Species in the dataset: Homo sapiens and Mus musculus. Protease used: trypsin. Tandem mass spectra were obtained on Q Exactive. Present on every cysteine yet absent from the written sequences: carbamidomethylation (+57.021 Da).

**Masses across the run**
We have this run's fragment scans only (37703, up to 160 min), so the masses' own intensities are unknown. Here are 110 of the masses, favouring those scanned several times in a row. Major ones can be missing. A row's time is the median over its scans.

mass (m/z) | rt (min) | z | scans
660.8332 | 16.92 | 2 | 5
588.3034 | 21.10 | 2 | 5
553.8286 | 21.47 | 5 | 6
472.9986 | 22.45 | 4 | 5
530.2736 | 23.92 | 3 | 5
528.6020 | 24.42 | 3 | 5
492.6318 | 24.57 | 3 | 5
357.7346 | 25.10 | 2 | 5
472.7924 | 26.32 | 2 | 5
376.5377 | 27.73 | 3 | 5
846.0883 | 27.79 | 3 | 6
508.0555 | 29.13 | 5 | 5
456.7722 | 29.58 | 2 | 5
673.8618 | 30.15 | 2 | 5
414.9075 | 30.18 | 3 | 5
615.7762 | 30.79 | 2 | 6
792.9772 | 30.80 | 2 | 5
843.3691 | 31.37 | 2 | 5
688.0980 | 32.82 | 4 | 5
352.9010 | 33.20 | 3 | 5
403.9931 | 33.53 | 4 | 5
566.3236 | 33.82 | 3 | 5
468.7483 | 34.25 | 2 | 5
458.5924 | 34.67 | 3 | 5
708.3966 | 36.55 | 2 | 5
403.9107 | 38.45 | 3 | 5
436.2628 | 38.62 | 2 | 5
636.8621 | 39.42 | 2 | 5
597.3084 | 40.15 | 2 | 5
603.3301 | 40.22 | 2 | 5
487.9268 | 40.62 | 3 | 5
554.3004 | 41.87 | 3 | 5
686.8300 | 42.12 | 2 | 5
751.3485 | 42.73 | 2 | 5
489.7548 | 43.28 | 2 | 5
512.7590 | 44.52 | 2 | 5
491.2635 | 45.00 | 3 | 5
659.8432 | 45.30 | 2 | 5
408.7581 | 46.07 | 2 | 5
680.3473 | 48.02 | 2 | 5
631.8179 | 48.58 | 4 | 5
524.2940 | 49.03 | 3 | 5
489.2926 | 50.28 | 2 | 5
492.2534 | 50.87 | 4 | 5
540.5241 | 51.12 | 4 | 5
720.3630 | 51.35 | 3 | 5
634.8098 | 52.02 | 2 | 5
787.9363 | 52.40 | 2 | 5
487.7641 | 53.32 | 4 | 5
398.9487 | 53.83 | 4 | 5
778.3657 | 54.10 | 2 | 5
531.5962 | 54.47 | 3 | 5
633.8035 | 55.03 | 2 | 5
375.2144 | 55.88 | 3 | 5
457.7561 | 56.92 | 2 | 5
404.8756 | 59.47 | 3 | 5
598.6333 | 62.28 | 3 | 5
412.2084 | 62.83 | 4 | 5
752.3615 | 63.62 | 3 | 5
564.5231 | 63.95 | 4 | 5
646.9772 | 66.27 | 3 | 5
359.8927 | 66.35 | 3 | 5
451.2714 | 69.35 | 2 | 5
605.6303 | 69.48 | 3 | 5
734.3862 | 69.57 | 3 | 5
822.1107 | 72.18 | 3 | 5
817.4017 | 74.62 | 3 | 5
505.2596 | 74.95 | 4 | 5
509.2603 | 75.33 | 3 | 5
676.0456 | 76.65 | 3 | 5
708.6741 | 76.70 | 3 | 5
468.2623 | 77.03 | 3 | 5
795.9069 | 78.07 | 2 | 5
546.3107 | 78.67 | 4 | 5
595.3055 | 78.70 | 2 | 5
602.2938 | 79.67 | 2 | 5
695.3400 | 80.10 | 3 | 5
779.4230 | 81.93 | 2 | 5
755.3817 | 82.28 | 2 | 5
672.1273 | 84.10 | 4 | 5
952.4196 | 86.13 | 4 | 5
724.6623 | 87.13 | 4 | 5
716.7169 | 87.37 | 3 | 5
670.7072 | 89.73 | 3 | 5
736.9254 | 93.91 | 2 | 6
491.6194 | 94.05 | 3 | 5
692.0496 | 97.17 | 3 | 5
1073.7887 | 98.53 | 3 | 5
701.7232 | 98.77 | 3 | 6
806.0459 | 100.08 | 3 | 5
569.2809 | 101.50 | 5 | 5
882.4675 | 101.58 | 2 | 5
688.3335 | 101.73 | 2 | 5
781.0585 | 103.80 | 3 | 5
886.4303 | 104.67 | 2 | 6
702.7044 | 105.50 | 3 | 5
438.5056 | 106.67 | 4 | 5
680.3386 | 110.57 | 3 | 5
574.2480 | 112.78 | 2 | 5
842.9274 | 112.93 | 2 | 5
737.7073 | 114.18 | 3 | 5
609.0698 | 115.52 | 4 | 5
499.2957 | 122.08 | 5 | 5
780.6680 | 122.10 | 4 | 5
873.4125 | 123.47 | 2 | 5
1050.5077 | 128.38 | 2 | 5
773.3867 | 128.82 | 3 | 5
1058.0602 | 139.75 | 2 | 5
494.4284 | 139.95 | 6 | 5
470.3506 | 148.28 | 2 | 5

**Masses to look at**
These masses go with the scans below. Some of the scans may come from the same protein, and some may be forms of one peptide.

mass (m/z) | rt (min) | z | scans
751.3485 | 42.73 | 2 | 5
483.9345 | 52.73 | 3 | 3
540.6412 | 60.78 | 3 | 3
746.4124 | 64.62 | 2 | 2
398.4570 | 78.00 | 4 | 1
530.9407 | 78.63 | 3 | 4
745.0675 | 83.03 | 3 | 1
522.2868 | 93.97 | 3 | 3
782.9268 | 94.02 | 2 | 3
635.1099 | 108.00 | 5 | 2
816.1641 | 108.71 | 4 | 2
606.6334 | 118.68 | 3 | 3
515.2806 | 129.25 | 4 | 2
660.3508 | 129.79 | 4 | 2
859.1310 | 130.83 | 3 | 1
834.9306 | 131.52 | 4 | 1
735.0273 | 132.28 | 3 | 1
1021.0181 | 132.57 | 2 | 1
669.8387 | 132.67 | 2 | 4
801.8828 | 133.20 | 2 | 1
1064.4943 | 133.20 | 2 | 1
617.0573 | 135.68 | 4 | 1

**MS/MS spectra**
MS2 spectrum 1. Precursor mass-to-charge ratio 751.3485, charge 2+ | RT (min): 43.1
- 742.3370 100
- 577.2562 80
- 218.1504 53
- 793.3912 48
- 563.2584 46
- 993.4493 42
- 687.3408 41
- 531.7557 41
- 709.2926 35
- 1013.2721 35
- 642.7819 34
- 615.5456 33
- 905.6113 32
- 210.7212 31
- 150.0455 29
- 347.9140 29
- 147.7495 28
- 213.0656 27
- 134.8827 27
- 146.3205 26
Peak labels:
| m/z | ion |
|---|---|
| 218.1504 | y2 +AK |
| 709.2926 | y6 |
| 793.3912 | b6 |
| 577.2562 | b9++ +AEC |
| 642.7819 | b10++ +M |
| 742.3370 | p-H2O++ |
Peptide matches:
1) EREQHIAECMAK 0.90

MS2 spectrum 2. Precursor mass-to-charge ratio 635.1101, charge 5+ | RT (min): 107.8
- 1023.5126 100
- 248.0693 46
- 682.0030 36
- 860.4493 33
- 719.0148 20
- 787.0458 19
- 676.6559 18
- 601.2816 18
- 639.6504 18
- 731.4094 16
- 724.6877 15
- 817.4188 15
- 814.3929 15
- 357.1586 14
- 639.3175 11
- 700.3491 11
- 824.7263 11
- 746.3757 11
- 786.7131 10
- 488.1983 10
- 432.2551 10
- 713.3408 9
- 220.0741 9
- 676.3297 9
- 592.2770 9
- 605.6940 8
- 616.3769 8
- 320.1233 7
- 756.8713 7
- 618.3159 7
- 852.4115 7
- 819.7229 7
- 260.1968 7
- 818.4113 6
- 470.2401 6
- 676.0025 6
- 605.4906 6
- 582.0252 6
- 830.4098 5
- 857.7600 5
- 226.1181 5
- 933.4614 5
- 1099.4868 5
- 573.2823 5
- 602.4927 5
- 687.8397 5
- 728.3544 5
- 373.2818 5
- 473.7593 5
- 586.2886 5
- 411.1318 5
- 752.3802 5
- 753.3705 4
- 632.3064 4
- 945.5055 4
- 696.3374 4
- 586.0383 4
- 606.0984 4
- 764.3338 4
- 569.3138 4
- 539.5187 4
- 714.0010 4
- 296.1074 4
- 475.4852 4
Peak labels:
| m/z | ion |
|---|---|
| 432.2551 | y3 +KER |
| 618.3159 | y5 +AD |
| 746.3757 | y6 +Q |
| 817.4188 | y7 +A |
| 945.5055 | y8 +K |
| 687.8397 | y11++ +NWE |
| 830.4098 | y13++ +RE |
| 639.3175 | y15+++ +QQ |
| 682.0030 | y16+++ +Q |
| 724.6877 | y17+++ +Q |
| 786.7131 | y18+++ +W |
| 824.7263 | y19+++ +N |
| 357.1586 | b3 +MPQ |
| 488.1983 | b4 +M |
| 601.2816 | b5 +I |
| 700.3491 | b6 +V |
| 814.3929 | b7 +N |
| 470.2401 | int PQMI |
| 569.3138 | int PQMIV |
| 639.6504 | y15+++ isotope |
| 787.0458 | y18+++ isotope |
Peptide matches:
1) MPQMIVNWQQQQRENWEKAQADKER 0.99
Another precursor seems to contribute: SCYEDGWLIK, charge 2, m/z 635.79; its peaks: b2 248.0693, y2 260.1968, y3 373.2818, b3 411.1318, y5 616.3769, y6 731.4094, y7 860.4493, y8 1023.5126

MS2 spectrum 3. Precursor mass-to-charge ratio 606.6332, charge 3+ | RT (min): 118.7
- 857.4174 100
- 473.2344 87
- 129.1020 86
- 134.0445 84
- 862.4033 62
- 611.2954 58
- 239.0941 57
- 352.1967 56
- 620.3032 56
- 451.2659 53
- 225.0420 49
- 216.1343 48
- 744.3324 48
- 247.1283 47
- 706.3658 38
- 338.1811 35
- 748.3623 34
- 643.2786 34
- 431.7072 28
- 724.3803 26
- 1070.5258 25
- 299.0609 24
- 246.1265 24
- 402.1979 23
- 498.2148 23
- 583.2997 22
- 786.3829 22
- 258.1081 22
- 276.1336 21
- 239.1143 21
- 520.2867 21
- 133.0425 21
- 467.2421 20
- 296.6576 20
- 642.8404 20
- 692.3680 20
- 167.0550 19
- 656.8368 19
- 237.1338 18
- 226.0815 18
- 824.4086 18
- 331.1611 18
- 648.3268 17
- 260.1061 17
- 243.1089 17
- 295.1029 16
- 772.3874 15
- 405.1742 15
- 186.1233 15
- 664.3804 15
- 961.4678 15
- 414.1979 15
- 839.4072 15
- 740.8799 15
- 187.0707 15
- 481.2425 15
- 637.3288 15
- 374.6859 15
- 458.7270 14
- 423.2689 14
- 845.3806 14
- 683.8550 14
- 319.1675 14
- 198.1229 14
Peak labels:
| m/z | ion |
|---|---|
| 134.0445 | y1 +D |
| 247.1283 | y2 +L |
| 643.2786 | y5 +HVC |
| 744.3324 | y6 +T |
| 857.4174 | y7 +L |
| 1070.5258 | y9 +NV |
| 216.1343 | b2 +SK |
| 331.1611 | b3 +D |
| 402.1979 | b4 +A |
| 473.2344 | b5 +A |
| 620.3032 | b6 +F |
| 748.3623 | b7 +Q |
| 374.6859 | b7++ |
| 862.4033 | b8 +N |
| 431.7072 | b8++ |
| 961.4678 | b9 +V |
| 481.2425 | b9++ |
| 656.8368 | b12++ +LTH |
| 706.3658 | b13++ +V |
| 786.3829 | b14++ +C |
| 839.4072 | y7-H2O |
| 198.1229 | b2-H2O |
| 845.3806 | b8-NH3 |
| 648.3268 | b12-NH3++ |
| 187.0707 | int DA |
| 237.1338 | int HV |
| 239.1143 | int TH |
| 243.1089 | int QN |
| 258.1081 | int DAA |
| 260.1061 | int VC |
| 276.1336 | int FQ |
| 338.1811 | int THV |
| 352.1967 | int LTH |
| 405.1742 | int DAAF |
| 451.2659 | int VLTH |
| 498.2148 | int THVC |
| 133.0425 | imm C(cam) |
Peptide matches:
1) SKDAAFQNVLTHVCLD 0.99

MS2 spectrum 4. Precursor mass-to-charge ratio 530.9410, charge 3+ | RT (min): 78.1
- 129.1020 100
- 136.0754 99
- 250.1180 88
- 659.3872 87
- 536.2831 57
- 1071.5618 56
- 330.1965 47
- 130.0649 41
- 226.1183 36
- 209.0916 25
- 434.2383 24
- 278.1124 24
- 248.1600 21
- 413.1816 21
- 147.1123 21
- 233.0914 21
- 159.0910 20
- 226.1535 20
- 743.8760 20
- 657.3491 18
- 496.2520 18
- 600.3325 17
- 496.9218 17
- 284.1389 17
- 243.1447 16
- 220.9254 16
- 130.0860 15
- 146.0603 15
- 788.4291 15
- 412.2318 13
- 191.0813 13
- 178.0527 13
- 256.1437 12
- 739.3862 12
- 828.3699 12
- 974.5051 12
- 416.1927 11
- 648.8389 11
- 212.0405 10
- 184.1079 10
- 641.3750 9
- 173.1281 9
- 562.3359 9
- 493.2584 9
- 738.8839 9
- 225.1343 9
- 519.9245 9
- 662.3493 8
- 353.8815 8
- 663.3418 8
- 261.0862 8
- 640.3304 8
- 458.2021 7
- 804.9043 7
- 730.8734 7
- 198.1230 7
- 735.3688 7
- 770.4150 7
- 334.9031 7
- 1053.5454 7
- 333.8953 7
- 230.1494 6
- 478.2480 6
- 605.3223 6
Peak labels:
| m/z | ion |
|---|---|
| 147.1123 | y1 +K |
| 248.1600 | y2 +T |
| 434.2383 | y3 +W |
| 562.3359 | y4 +K |
| 659.3872 | y5 +P |
| 330.1965 | y5++ |
| 788.4291 | y6 +E |
| 974.5051 | y7 +W |
| 1071.5618 | y8 +P |
| 536.2831 | y8++ |
| 600.3325 | y9++ +K |
| 657.3491 | y10++ +N |
| 738.8839 | y11++ +Y |
| 278.1124 | b2 +NY |
| 129.1020 | y1-H2O |
| 130.0860 | y1-NH3 |
| 230.1494 | y2-H2O |
| 641.3750 | y5-H2O |
| 770.4150 | y6-H2O |
| 1053.5454 | y8-H2O |
| 648.8389 | y10-NH3++ |
| 261.0862 | b2-NH3 |
| 458.2021 | b7-NH3++ |
| 250.1180 | a2 |
| 226.1535 | int KP |
| 243.1447 | int NK |
| 256.1437 | int PW-CO |
| 284.1389 | int PW |
| 412.2318 | int KPW |
| 413.1816 | int PWE |
| 136.0754 | imm Y |
| 159.0910 | imm W |
| 739.3862 | y11++ isotope |
Peptide matches:
1) NYNKPWEPKWTK 0.99

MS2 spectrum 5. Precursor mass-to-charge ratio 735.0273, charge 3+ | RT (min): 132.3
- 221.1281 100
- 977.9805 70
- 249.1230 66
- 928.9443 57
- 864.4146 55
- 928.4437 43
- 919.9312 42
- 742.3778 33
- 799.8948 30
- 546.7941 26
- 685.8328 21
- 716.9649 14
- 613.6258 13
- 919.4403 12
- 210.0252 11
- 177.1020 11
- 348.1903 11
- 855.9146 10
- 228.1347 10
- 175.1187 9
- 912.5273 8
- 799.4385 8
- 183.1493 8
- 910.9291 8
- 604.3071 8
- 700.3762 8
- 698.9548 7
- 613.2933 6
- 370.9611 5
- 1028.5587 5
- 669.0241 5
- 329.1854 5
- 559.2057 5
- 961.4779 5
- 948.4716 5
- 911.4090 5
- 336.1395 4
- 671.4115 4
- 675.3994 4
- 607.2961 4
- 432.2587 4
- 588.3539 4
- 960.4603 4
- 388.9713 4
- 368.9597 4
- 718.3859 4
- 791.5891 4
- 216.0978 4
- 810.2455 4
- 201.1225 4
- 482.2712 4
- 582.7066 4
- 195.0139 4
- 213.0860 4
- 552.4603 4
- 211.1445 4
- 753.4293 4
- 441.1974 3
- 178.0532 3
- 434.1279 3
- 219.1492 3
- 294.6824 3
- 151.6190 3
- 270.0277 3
Peak labels:
| m/z | ion |
|---|---|
| 175.1187 | y1 +R |
| 432.2587 | y4 +SVA |
| 588.3539 | y5 +R |
| 294.6824 | y5++ |
| 482.2712 | y8++ +FVE |
| 546.7941 | y9++ +E |
| 604.3071 | y10++ +D |
| 685.8328 | y11++ +Y |
| 742.3778 | y12++ +I |
| 799.8948 | y13++ +D |
| 864.4146 | y14++ +E |
| 928.4437 | y15++ +Q |
| 977.9805 | y16++ +V |
| 249.1230 | b2 +TF |
| 348.1903 | b3 +V |
| 700.3762 | y6-NH3 |
| 799.4385 | y7-NH3 |
| 919.4403 | y15-H2O++ |
| 919.9312 | y15-NH3++ |
| 221.1281 | a2 |
| 228.1347 | int VQ |
| 928.9443 | y15++ isotope |
Peptide matches:
1) TFVQEDIYDEFVERSVAR 0.99

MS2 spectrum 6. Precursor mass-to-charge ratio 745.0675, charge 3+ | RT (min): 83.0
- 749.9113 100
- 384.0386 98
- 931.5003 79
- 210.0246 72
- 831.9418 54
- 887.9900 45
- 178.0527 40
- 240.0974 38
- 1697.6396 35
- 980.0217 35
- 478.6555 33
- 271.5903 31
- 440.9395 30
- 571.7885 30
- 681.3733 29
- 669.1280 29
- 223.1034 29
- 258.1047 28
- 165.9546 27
Peak labels:
| m/z | ion |
|---|---|
| 831.9418 | y14++ |
| 931.5003 | y16++ +AK |
| 258.1047 | b2 +EQ |
| 980.0217 | b17++ |
| 240.0974 | b2-H2O |
Peptide matches:
1) EQLAKLM(+15.99)ATLRNTNPNFVR as its M+1 isotope 0.60
2) something else 0.40

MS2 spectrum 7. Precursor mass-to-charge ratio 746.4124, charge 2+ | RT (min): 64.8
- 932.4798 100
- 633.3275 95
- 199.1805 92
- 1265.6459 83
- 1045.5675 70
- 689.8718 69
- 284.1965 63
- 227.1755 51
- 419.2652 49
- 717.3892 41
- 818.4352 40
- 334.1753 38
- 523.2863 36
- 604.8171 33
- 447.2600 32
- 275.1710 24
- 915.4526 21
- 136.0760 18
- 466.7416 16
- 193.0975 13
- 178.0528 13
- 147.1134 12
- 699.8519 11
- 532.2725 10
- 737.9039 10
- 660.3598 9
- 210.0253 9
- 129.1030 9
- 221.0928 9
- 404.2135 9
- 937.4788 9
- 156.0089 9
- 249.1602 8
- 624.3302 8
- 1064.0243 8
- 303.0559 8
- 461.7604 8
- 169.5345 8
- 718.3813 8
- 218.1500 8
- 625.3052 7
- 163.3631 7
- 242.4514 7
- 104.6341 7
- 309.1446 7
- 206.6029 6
Peak labels:
| m/z | ion |
|---|---|
| 147.1134 | y1 +K |
| 218.1500 | y2 +A |
| 275.1710 | y3 +G |
| 404.2135 | y4 +E |
| 532.2725 | y5 +Q |
| 717.3892 | y7 +GK |
| 818.4352 | y8 +T |
| 932.4798 | y9 +N |
| 466.7416 | y9++ |
| 1045.5675 | y10 +I |
| 523.2863 | y10++ |
| 604.8171 | y11++ +Y |
| 1265.6459 | y12 +G |
| 633.3275 | y12++ |
| 689.8718 | y13++ +L |
| 227.1755 | b2 +IL |
| 284.1965 | b3 +G |
| 447.2600 | b4 +Y |
| 129.1030 | y1-H2O |
| 915.4526 | y9-NH3 |
| 199.1805 | a2 |
| 419.2652 | a4 |
| 737.9039 | p-NH3++ |
| 193.0975 | int GY-CO |
| 221.0928 | int GY |
| 334.1753 | int LGY |
| 136.0760 | imm Y |
Peptide matches:
1) ILGYINTGKQEGAK 0.99

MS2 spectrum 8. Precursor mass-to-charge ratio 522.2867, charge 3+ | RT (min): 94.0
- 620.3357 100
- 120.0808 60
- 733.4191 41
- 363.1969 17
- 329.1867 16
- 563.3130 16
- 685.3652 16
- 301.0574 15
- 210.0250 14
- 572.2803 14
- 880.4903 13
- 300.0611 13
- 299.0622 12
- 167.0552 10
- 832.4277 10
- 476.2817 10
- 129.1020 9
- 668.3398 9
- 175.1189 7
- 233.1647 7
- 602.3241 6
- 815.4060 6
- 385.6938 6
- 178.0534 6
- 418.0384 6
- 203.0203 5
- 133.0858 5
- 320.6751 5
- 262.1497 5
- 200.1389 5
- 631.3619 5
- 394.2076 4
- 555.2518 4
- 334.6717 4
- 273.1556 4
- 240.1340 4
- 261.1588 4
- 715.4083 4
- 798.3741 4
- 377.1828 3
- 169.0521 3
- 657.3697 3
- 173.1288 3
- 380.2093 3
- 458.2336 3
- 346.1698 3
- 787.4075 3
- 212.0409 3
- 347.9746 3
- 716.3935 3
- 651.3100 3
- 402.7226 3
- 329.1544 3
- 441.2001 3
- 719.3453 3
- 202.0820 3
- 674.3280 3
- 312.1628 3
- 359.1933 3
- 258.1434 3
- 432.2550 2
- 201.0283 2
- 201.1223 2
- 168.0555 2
Peak labels:
| m/z | ion |
|---|---|
| 175.1189 | y1 +R |
| 262.1497 | y2 +S |
| 363.1969 | y3 +T |
| 476.2817 | y4 +L |
| 563.3130 | y5 +S |
| 620.3357 | y6 +G |
| 733.4191 | y7 +L |
| 880.4903 | y8 +F |
| 202.0820 | b2 +SN |
| 458.2336 | b4 +KQ |
| 572.2803 | b5 +N |
| 685.3652 | b6 +L |
| 832.4277 | b7 +F |
| 346.1698 | y3-NH3 |
| 273.1556 | y5-H2O++ |
| 602.3241 | y6-H2O |
| 715.4083 | y7-H2O |
| 716.3935 | y7-NH3 |
| 312.1628 | b3-H2O |
| 555.2518 | b5-NH3 |
| 668.3398 | b6-NH3 |
| 334.6717 | b6-NH3++ |
| 815.4060 | b7-NH3 |
| 657.3697 | a6 |
| 173.1288 | int SL-CO |
| 201.1223 | int SL |
| 233.1647 | int LF-CO |
| 240.1340 | int LGS-H2O |
| 258.1434 | int LGS |
| 261.1588 | int LF |
| 359.1933 | int GSLT |
| 120.0808 | imm F |
Peptide matches:
1) SNKQNLFLGSLTSR 0.99

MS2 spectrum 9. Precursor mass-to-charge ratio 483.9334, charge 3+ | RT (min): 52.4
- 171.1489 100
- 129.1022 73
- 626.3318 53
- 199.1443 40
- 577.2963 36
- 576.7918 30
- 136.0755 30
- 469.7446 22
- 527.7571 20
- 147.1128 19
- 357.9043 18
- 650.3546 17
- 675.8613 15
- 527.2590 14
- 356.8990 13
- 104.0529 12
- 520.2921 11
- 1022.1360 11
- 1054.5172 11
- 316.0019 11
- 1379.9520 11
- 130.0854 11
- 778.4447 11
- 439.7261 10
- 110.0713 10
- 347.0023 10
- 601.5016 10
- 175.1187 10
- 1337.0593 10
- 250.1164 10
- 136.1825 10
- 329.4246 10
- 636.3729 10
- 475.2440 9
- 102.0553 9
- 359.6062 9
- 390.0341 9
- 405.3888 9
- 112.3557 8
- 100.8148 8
Peak labels:
| m/z | ion |
|---|---|
| 175.1187 | y1 +R |
| 650.3546 | y5 |
| 778.4447 | y6 +K |
| 469.7446 | y7++ +C |
| 527.2590 | y8++ +D |
| 576.7918 | y9++ +V |
| 626.3318 | y10++ +V |
| 675.8613 | y11++ +V |
| 199.1443 | b2 +VV |
| 171.1489 | a2 |
| 102.0553 | imm E |
| 577.2963 | y9++ isotope |
Peptide matches:
1) VVVVDCKKEAFR 0.99

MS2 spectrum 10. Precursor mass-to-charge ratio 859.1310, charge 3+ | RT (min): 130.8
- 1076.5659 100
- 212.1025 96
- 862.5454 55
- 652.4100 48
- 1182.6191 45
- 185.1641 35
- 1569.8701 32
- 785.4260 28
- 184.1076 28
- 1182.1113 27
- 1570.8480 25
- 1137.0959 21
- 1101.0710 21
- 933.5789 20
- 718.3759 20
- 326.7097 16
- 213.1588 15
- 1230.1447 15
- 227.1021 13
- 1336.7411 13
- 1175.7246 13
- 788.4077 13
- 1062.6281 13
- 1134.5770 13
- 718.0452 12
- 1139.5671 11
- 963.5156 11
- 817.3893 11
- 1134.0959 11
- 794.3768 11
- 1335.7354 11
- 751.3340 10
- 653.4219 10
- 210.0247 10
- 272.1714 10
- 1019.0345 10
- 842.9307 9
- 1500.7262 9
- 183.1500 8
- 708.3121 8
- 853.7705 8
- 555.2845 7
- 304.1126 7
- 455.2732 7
Peak labels:
| m/z | ion |
|---|---|
| 272.1714 | y2 +PR |
| 652.4100 | y6 |
| 326.7097 | y6++ |
| 862.5454 | y8 +PL |
| 933.5789 | y9 +A |
| 1062.6281 | y10 +E |
| 1175.7246 | y11 +L |
| 1335.7354 | y12 +C |
| 1569.8701 | y14 +PH |
| 785.4260 | y14++ |
| 963.5156 | y18++ |
| 1076.5659 | y20++ +PE |
| 1182.1113 | y22++ +PN |
| 788.4077 | y22+++ |
| 213.1588 | b2 +VL |
| 1019.0345 | y19-H2O++ |
| 1230.1447 | y23-NH3++ |
| 185.1641 | a2 |
| 184.1076 | int PN-CO |
| 212.1025 | int PN |
| 227.1021 | int PE |
| 708.3121 | int PHCLEA |
| 1182.6191 | y22++ isotope |
| 1336.7411 | y12 isotope |
Peptide matches:
1) VLPNPEGEGLPHCLEAPLPAVLPR 0.90

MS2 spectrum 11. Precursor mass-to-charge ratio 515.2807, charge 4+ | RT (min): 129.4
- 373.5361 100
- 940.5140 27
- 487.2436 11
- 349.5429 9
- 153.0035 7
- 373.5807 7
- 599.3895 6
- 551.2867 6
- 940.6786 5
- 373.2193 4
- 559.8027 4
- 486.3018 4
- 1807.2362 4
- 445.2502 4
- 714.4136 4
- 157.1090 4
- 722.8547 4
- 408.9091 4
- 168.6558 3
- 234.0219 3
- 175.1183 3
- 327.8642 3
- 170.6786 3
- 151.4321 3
Peak labels:
| m/z | ion |
|---|---|
| 175.1183 | y1 +R |
| 373.2193 | y3 +TP |
| 486.3018 | y4 +L |
| 599.3895 | y5 +L |
| 714.4136 | y6 +D |
| 940.5140 | y8 +PE |
| 157.1090 | b2++ +RR |
| 559.8027 | b9++ |
| 373.5361 | b9+++ |
| 487.2436 | b12+++ +PED |
| 445.2502 | b7-NH3++ |
| 551.2867 | b9-NH3++ |
Peptide matches:
1) RRPGPRWPDPEDLLTPR 0.90

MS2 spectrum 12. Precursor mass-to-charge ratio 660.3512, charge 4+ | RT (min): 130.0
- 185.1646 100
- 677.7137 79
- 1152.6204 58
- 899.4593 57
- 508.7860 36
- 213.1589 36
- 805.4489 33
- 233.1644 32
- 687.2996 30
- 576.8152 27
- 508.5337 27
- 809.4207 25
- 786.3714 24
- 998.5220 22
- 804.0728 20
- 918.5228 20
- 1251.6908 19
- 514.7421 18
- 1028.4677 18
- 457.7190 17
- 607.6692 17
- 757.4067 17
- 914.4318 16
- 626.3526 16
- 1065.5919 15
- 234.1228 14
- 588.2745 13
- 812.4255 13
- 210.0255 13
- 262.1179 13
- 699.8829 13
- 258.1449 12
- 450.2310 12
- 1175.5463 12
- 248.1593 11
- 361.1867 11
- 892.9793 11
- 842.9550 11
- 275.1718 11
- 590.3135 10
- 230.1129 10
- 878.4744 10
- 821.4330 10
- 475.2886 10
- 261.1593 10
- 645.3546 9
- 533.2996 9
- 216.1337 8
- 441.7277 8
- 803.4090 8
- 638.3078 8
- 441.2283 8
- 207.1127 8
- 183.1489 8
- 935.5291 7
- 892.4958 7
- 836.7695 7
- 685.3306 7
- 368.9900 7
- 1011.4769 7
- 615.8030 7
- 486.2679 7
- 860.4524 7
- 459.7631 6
Peak labels:
| m/z | ion |
|---|---|
| 275.1718 | y2 +QK |
| 475.2886 | y4 +SI |
| 590.3135 | y5 +D |
| 805.4489 | y7 +SK |
| 918.5228 | y8 +I |
| 459.7631 | y8++ |
| 1065.5919 | y9 +F |
| 533.2996 | y9++ |
| 1152.6204 | y10 +S |
| 576.8152 | y10++ |
| 1251.6908 | y11 +V |
| 626.3526 | y11++ |
| 699.8829 | y12++ +F |
| 809.4207 | y21+++ |
| 213.1589 | b2 +LV |
| 899.4593 | b8 |
| 450.2310 | b8++ |
| 998.5220 | b9 +V |
| 258.1449 | y2-NH3 |
| 812.4255 | y14-NH3++ |
| 441.2283 | b8-H2O++ |
| 185.1646 | a2 |
| 216.1337 | int SK |
| 230.1129 | int TQ |
| 233.1644 | int FI-CO |
| 234.1228 | int NF-CO |
| 261.1593 | int FI |
| 262.1179 | int NF |
| 361.1867 | int NFV |
| 441.7277 | b8-H2O++ isotope |
Peptide matches:
1) LVTQRDADVQNFVSFISKDSIQK 0.99

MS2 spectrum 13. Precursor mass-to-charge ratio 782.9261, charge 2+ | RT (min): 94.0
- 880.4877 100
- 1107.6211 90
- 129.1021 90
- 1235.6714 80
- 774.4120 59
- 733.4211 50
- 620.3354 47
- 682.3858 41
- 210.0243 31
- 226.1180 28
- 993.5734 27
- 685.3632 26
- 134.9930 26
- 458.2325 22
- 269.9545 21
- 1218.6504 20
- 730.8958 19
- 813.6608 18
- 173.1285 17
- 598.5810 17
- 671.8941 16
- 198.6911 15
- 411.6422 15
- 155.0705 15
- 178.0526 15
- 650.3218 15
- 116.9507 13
The same neutral mass as scan 8, in a different charge state and at about the same time. Recurring here: that scan's b4, b6, y6, y7 and y8.
Peak labels:
| m/z | ion |
|---|---|
| 620.3354 | y6 |
| 733.4211 | y7 +L |
| 880.4877 | y8 +F |
| 993.5734 | y9 +L |
| 1107.6211 | y10 +N |
| 1235.6714 | y11 +Q |
| 682.3858 | y12++ +K |
| 458.2325 | b4 |
| 685.3632 | b6 +NL |
| 1218.6504 | y11-NH3 |
| 730.8958 | y13-NH3++ |
| 774.4120 | p-NH3++ |
Peptide matches:
1) SNKQNLFLGSLTSR 0.99

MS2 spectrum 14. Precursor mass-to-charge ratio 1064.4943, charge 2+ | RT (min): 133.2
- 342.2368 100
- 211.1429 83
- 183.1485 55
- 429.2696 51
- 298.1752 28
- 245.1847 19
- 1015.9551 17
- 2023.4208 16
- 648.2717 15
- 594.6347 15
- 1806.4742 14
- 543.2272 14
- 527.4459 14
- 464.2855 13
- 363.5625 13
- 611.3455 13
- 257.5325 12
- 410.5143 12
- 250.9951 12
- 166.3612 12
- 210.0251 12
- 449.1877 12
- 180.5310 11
Peak labels:
| m/z | ion |
|---|---|
| 245.1847 | y2 +LL |
| 342.2368 | y3 +P |
| 429.2696 | y4 +S |
| 648.2717 | b7 |
| 543.2272 | b6-H2O |
| 298.1752 | int LSP |
Peptide matches:
1) AGMATESPSDSPEDGPGLSPLL 0.60
2) something else 0.40

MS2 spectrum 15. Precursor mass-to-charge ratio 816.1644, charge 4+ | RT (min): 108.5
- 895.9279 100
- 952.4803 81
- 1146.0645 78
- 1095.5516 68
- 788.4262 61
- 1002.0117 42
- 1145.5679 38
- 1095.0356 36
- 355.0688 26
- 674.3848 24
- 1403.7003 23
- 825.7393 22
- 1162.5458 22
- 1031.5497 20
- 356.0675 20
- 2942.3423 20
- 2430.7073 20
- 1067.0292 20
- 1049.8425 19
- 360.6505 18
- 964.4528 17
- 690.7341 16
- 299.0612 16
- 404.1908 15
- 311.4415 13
Peak labels:
| m/z | ion |
|---|---|
| 1403.7003 | y13 |
| 895.9279 | y16++ +CQV |
| 952.4803 | y17++ +I |
| 1002.0117 | y18++ +V |
| 1095.0356 | y20++ +GE |
| 1145.5679 | y21++ +T |
| 674.3848 | b6 |
| 788.4262 | b7 +N |
| 1146.0645 | y21++ isotope |
Peptide matches:
1) KTFPTVNPSTGEVICQVAEGDKEDVDKAVK 0.90

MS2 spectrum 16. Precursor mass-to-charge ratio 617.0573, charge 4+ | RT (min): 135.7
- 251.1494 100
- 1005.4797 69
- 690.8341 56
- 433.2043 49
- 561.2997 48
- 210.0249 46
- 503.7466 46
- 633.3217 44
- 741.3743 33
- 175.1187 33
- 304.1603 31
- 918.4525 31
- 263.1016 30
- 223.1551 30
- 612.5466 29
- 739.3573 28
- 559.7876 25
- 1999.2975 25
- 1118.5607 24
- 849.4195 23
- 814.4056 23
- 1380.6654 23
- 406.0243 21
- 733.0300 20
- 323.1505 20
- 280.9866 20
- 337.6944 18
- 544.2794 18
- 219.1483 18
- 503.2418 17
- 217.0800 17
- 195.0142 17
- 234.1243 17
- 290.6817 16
Peak labels:
| m/z | ion |
|---|---|
| 175.1187 | y1 +R |
| 918.4525 | y8 |
| 1005.4797 | y9 +S |
| 503.2418 | y9++ |
| 1118.5607 | y10 +L |
| 559.7876 | y10++ |
| 741.3743 | b7 |
| 544.2794 | b10++ +MSK |
| 612.5466 | p-NH3++++ |
| 503.7466 | y9++ isotope |
Peptide matches:
1) GKPEELSMSKCVLSNNSISEVR as its M+1 isotope 0.80
2) something else 0.20

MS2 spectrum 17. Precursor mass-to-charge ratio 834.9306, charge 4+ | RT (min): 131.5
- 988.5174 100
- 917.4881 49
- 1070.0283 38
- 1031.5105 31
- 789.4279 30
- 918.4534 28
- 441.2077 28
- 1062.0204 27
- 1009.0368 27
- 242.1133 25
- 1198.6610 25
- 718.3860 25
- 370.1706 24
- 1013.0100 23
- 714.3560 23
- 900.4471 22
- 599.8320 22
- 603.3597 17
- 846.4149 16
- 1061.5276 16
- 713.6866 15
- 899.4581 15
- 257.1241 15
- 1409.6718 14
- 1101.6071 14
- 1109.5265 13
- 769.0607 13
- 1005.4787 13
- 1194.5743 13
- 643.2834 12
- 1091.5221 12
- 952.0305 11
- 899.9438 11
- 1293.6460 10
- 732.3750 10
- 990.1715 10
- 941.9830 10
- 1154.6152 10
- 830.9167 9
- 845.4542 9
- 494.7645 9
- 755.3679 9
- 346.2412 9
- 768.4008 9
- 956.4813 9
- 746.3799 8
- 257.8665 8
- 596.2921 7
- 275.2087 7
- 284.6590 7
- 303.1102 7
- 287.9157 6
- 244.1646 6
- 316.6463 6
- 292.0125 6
Peak labels:
| m/z | ion |
|---|---|
| 275.2087 | y2 +KK |
| 346.2412 | y3 +A |
| 603.3597 | y5 +WA |
| 718.3860 | y6 +D |
| 789.4279 | y7 +A |
| 917.4881 | y8 +Q |
| 988.5174 | y9 +A |
| 494.7645 | y9++ |
| 1101.6071 | y10 +L |
| 1198.6610 | y11 +P |
| 599.8320 | y11++ |
| 242.1133 | b2 +(+42.01)-AQ |
| 370.1706 | b3 +Q |
| 441.2077 | b4 +A |
| 755.3679 | b7 +ADK |
| 1031.5105 | b9 +YL |
| 1194.5743 | b10 +Y |
| 1293.6460 | b11 +V |
| 899.4581 | b15++ |
| 1013.0100 | b17++ +IN |
| 1070.0283 | b18++ +N |
| 713.6866 | b18+++ |
| 900.4471 | y8-NH3 |
| 1061.5276 | b18-NH3++ |
| 257.1241 | int QQ |
| 1062.0204 | b18-NH3++ isotope |
Peptide matches:
1) (+42.01)-AQQAADKYLYVDKNFINNPLAQADWAAKK 0.99

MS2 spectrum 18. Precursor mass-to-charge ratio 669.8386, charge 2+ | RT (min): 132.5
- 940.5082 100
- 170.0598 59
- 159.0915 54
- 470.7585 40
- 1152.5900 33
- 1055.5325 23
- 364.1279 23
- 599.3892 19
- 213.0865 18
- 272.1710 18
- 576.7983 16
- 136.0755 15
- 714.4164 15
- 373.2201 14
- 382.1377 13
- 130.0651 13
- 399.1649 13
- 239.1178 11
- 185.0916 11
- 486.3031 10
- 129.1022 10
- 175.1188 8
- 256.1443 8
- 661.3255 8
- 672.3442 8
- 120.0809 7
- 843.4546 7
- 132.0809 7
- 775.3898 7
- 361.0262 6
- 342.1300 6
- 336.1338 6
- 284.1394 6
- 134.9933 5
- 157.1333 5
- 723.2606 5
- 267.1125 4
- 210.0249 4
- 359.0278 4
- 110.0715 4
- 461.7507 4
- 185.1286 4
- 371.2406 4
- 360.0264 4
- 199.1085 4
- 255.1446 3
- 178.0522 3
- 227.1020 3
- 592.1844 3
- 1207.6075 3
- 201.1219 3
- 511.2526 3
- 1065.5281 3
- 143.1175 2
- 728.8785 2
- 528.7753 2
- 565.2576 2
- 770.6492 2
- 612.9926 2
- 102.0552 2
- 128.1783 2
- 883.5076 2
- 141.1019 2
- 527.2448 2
Compared with scan 11, the neutral mass is about 719.43 Da lighter. Shared peaks include that scan's y1, y3, y4, y5, y6 and y8.
Peak labels:
| m/z | ion |
|---|---|
| 175.1188 | y1 +R |
| 272.1710 | y2 +P |
| 373.2201 | y3 +T |
| 486.3031 | y4 +L |
| 599.3892 | y5 +L |
| 714.4164 | y6 +D |
| 843.4546 | y7 +E |
| 940.5082 | y8 +P |
| 470.7585 | y8++ |
| 1055.5325 | y9 +D |
| 1152.5900 | y10 +P |
| 576.7983 | y10++ |
| 284.1394 | b2 +WP |
| 399.1649 | b3 +D |
| 255.1446 | y2-NH3 |
| 461.7507 | y8-H2O++ |
| 256.1443 | a2 |
| 661.3255 | p-NH3++ |
| 185.0916 | int PD-CO |
| 199.1085 | int TP |
| 213.0865 | int PD |
| 227.1020 | int PE |
| 342.1300 | int DPE |
| 102.0552 | imm E |
| 159.0915 | imm W |
Peptide matches:
1) WPDPEDLLTPR 0.99

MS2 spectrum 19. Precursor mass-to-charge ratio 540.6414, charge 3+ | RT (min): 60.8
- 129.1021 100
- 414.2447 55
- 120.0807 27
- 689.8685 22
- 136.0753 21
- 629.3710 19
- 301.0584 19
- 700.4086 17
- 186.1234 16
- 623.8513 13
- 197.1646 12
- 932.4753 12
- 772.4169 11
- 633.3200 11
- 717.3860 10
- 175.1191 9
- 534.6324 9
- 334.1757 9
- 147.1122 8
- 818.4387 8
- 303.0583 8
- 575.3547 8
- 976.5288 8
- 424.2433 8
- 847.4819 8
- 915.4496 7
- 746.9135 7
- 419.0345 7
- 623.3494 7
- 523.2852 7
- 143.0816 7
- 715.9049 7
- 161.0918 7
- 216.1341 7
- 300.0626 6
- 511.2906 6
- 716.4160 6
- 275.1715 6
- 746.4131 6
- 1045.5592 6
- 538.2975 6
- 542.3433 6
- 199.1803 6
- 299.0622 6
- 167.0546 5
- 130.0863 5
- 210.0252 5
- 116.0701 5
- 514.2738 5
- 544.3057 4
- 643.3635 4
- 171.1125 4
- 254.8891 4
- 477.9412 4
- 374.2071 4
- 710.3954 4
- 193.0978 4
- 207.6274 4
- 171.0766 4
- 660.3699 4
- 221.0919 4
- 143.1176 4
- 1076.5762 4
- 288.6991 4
Relative to scan 7, this peptide measures about 128.09 Da heavier. The peaks in common include that scan's y3, y7, y8, y9, y10, y10++, y12++ and y13++. Shifted by that mass: that scan's b4 to 575.3547 (b5 here), y5 to 660.3699 (y6 here).
Peak labels:
| m/z | ion |
|---|---|
| 147.1122 | y1 +K |
| 275.1715 | y3 +GA |
| 660.3699 | y6 +KQE |
| 717.3860 | y7 +G |
| 818.4387 | y8 +T |
| 932.4753 | y9 +N |
| 1045.5592 | y10 +I |
| 523.2852 | y10++ |
| 633.3200 | y12++ +GY |
| 689.8685 | y13++ +L |
| 746.4131 | y14++ +I |
| 575.3547 | b5 |
| 129.1021 | y1-H2O |
| 130.0863 | y1-NH3 |
| 915.4496 | y9-NH3 |
| 514.2738 | y10-H2O++ |
| 534.6324 | p-H2O+++ |
| 334.1757 | int LGY |
| 136.0753 | imm Y |
| 746.9135 | y14++ isotope |
Peptide matches:
1) KILGYINTGKQEGAK 0.99
Another precursor seems to contribute: STGKGIVEFASKPAAR, charge 3, m/z 540.30; its peaks: y1 175.1191, y4 414.2447, y5 542.3433, b6 544.3057, y6 629.3710, y7 700.4086, b8 772.4169, y8 847.4819

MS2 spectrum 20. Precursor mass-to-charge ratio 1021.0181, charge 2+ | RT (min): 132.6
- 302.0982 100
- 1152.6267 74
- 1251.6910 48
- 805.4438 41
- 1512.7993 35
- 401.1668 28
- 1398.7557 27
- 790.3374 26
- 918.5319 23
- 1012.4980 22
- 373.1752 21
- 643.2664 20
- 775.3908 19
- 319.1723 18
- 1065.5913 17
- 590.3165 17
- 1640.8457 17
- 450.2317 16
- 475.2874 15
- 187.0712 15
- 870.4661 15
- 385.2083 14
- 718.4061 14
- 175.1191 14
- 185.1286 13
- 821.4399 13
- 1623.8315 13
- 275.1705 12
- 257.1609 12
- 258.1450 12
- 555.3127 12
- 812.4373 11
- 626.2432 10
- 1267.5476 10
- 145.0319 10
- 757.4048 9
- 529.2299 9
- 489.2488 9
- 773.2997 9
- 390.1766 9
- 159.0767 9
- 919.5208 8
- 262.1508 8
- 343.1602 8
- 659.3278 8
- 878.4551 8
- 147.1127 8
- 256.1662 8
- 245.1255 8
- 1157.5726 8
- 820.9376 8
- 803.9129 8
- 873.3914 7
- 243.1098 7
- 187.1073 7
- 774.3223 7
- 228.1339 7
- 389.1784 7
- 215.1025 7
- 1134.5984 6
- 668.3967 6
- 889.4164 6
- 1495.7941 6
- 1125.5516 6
Relative to scan 12, the neutral mass is about 597.35 Da lighter. The peaks in common include that scan's y2, y4, y5, y7, y8, y9, y10 and y11. Shifted by that mass: scan 12's b8 to 302.0982 (b3 here), b9 to 401.1668 (b4 here).
Peak labels:
| m/z | ion |
|---|---|
| 147.1127 | y1 +K |
| 275.1705 | y2 +Q |
| 475.2874 | y4 +SI |
| 590.3165 | y5 +D |
| 718.4061 | y6 +K |
| 805.4438 | y7 +S |
| 918.5319 | y8 +I |
| 1065.5913 | y9 +F |
| 1152.6267 | y10 +S |
| 1251.6910 | y11 +V |
| 1398.7557 | y12 +F |
| 1512.7993 | y13 +N |
| 1640.8457 | y14 +Q |
| 820.9376 | y14++ |
| 870.4661 | y15++ +V |
| 187.0712 | b2 +DA |
| 302.0982 | b3 +D |
| 401.1668 | b4 +V |
| 529.2299 | b5 +Q |
| 643.2664 | b6 +N |
| 790.3374 | b7 +F |
| 889.4164 | b8 +V |
| 257.1609 | y2-H2O |
| 258.1450 | y2-NH3 |
| 1134.5984 | y10-H2O |
| 1495.7941 | y13-NH3 |
| 1623.8315 | y14-NH3 |
| 626.2432 | b6-NH3 |
| 773.2997 | b7-NH3 |
| 159.0767 | a2 |
| 1012.4980 | p-NH3++ |
| 187.1073 | int VS |
| 215.1025 | int DV |
| 228.1339 | int VQ |
| 243.1098 | int QN |
| 343.1602 | int DVQ |
| 390.1766 | int QNF |
| 489.2488 | int VQNF |
| 821.4399 | y14++ isotope |
Peptide matches:
1) DADVQNFVSFISKDSIQK 0.99

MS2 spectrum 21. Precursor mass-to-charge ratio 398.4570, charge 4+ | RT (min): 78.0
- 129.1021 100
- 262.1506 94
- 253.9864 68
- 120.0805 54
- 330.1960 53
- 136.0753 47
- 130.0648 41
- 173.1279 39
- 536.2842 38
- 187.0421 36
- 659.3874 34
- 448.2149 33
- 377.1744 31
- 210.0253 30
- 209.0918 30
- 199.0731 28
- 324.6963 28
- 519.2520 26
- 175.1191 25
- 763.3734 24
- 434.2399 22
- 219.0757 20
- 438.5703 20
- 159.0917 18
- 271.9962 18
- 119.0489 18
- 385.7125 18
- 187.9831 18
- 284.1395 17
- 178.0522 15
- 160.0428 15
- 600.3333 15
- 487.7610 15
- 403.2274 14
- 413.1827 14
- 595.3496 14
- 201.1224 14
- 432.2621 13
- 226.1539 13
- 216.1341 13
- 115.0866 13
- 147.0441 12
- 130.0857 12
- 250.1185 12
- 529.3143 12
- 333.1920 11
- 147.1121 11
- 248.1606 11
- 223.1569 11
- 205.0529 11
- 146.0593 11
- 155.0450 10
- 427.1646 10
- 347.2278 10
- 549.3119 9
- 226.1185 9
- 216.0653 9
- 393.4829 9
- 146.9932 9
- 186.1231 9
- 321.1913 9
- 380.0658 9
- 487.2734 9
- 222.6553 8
The same neutral mass as scan 4, at another charge and at about the same time. Shared peaks include scan 4's y1, y2, y3, y5, y5++, y8++ and y9++.
Peak labels:
| m/z | ion |
|---|---|
| 147.1121 | y1 +K |
| 248.1606 | y2 +T |
| 434.2399 | y3 +W |
| 659.3874 | y5 +PK |
| 330.1960 | y5++ |
| 487.7610 | y7++ +WE |
| 536.2842 | y8++ +P |
| 600.3333 | y9++ +K |
| 438.5703 | y10+++ +N |
| 129.1021 | y1-H2O |
| 130.0857 | y1-NH3 |
| 321.1913 | y5-H2O++ |
| 385.7125 | y6-H2O++ |
| 250.1185 | a2 |
| 413.1827 | int PWE |
| 136.0753 | imm Y |
| 159.0917 | imm W |
Peptide matches:
1) NYNKPWEPKWTK 0.99

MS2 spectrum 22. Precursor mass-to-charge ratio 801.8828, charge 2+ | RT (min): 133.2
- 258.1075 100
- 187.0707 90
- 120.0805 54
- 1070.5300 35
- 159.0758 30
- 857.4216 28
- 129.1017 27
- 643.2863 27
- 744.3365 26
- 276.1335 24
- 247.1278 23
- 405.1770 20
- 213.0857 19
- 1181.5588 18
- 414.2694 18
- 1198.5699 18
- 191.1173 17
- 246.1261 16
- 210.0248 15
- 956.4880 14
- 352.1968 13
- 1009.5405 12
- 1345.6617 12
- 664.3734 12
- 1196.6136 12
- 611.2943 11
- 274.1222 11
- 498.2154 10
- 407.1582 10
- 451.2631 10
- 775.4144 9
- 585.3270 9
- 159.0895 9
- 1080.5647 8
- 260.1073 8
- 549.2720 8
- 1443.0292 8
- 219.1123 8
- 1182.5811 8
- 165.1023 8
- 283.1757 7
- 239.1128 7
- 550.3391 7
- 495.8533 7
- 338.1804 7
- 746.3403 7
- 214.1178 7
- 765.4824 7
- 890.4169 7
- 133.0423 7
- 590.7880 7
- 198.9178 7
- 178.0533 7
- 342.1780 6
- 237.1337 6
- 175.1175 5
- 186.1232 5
Against scan 3, the neutral mass is about 215.13 Da lighter. Recurring here: scan 3's y2, y5, y6, y7 and y9. Shifted by that mass, divided by the ion's charge: scan 3's b4 to 187.0707 (b2 here), b5 to 258.1075 (b3 here), b6 to 405.1770 (b4 here), b9 to 746.3403 (b7 here), b12++ to 549.2720 (b10++ here).
Peak labels:
| m/z | ion |
|---|---|
| 247.1278 | y2 +LD |
| 407.1582 | y3 +C |
| 643.2863 | y5 +HV |
| 744.3365 | y6 +T |
| 857.4216 | y7 +L |
| 956.4880 | y8 +V |
| 1070.5300 | y9 +N |
| 1198.5699 | y10 +Q |
| 1345.6617 | y11 +F |
| 187.0707 | b2 +DA |
| 258.1075 | b3 +A |
| 405.1770 | b4 +F |
| 746.3403 | b7 +QNV |
| 549.2720 | b10++ +LTH |
| 1196.6136 | b11 +V |
| 1181.5588 | y10-NH3 |
| 590.7880 | y10-H2O++ |
| 159.0758 | a2 |
| 186.1232 | int NV-CO |
| 191.1173 | int AF-CO |
| 214.1178 | int NV |
| 219.1123 | int AF |
| 237.1337 | int HV |
| 239.1128 | int TH |
| 246.1261 | int CL-CO |
| 260.1073 | int VC |
| 274.1222 | int CL |
| 276.1335 | int FQ |
| 338.1804 | int THV |
| 342.1780 | int QNV |
| 352.1968 | int LTH |
| 451.2631 | int VLTH |
| 498.2154 | int THVC |
| 120.0805 | imm F |
| 133.0423 | imm C(cam) |
Peptide matches:
1) DAAFQNVLTHVCLD 0.99

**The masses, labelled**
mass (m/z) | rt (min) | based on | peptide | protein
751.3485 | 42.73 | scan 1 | EREQHIAECMAK | GADD45GIP1
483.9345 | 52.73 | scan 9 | VVVVDCKKEAFR | TIMM50
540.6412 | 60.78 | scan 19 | KILGYINTGKQEGAK | ALDH2
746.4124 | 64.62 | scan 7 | ILGYINTGKQEGAK | ALDH2
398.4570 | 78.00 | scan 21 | NYNKPWEPKWTK | MT-ATP8
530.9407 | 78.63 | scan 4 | NYNKPWEPKWTK | MT-ATP8
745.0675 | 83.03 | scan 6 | EQLAKLM(+15.99)ATLRNTNPNFVR as its M+1 isotope (uncertain) | MYH9, if the peptide is right
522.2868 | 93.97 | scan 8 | SNKQNLFLGSLTSR | TIMM50
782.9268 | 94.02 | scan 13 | SNKQNLFLGSLTSR | TIMM50
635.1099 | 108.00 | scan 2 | MPQMIVNWQQQQRENWEKAQADKER | GADD45GIP1
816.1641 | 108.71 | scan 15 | KTFPTVNPSTGEVICQVAEGDKEDVDKAVK | ALDH2
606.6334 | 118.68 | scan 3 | SKDAAFQNVLTHVCLD | ATAD1
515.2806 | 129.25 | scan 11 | RRPGPRWPDPEDLLTPR | GADD45GIP1
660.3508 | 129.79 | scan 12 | LVTQRDADVQNFVSFISKDSIQK | ECI1
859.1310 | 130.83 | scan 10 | VLPNPEGEGLPHCLEAPLPAVLPR | ALKBH1
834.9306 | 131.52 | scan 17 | (+42.01)-AQQAADKYLYVDKNFINNPLAQADWAAKK | MYH9
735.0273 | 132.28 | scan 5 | TFVQEDIYDEFVERSVAR | ALDH2
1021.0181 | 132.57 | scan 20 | DADVQNFVSFISKDSIQK | ECI1
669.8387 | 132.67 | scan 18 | WPDPEDLLTPR | GADD45GIP1
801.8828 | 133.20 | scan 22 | DAAFQNVLTHVCLD | ATAD1
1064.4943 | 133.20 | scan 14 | AGMATESPSDSPEDGPGLSPLL (uncertain) | TRMU, if the peptide is right
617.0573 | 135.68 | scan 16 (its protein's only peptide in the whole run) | GKPEELSMSKCVLSNNSISEVR as its M+1 isotope (uncertain) | Fam135b, if the peptide is right (rests on one peptide)

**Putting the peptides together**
- Scans 1, 2, 11 and 18: 4 peptides of Large ribosomal subunit protein mL64 (GADD45GIP1, Q8TAE8). These scans cover residues 33-49 and 116-152 of its 222 residues.
- Scans 3 and 22: 2 peptides of Outer mitochondrial transmembrane helix translocase (ATAD1, Q8NBU5). These scans cover residues 346-361 of its 361 residues.
- Scans 5, 7, 15 and 19: 4 peptides of Aldehyde dehydrogenase, mitochondrial (ALDH2, P05091). These scans cover residues 52-81, 325-342 and 369-383 of its 517 residues.
- Scans 8, 9 and 13: 2 peptides of Mitochondrial import inner membrane translocase subunit TIM50 (TIMM50, Q3ZCQ8). These scans cover residues 244-255 and 332-345 of its 353 residues.
- Scans 12 and 20: 2 peptides of Enoyl-CoA delta isomerase 1, mitochondrial (ECI1, P42126). These scans cover residues 266-288 of its 302 residues.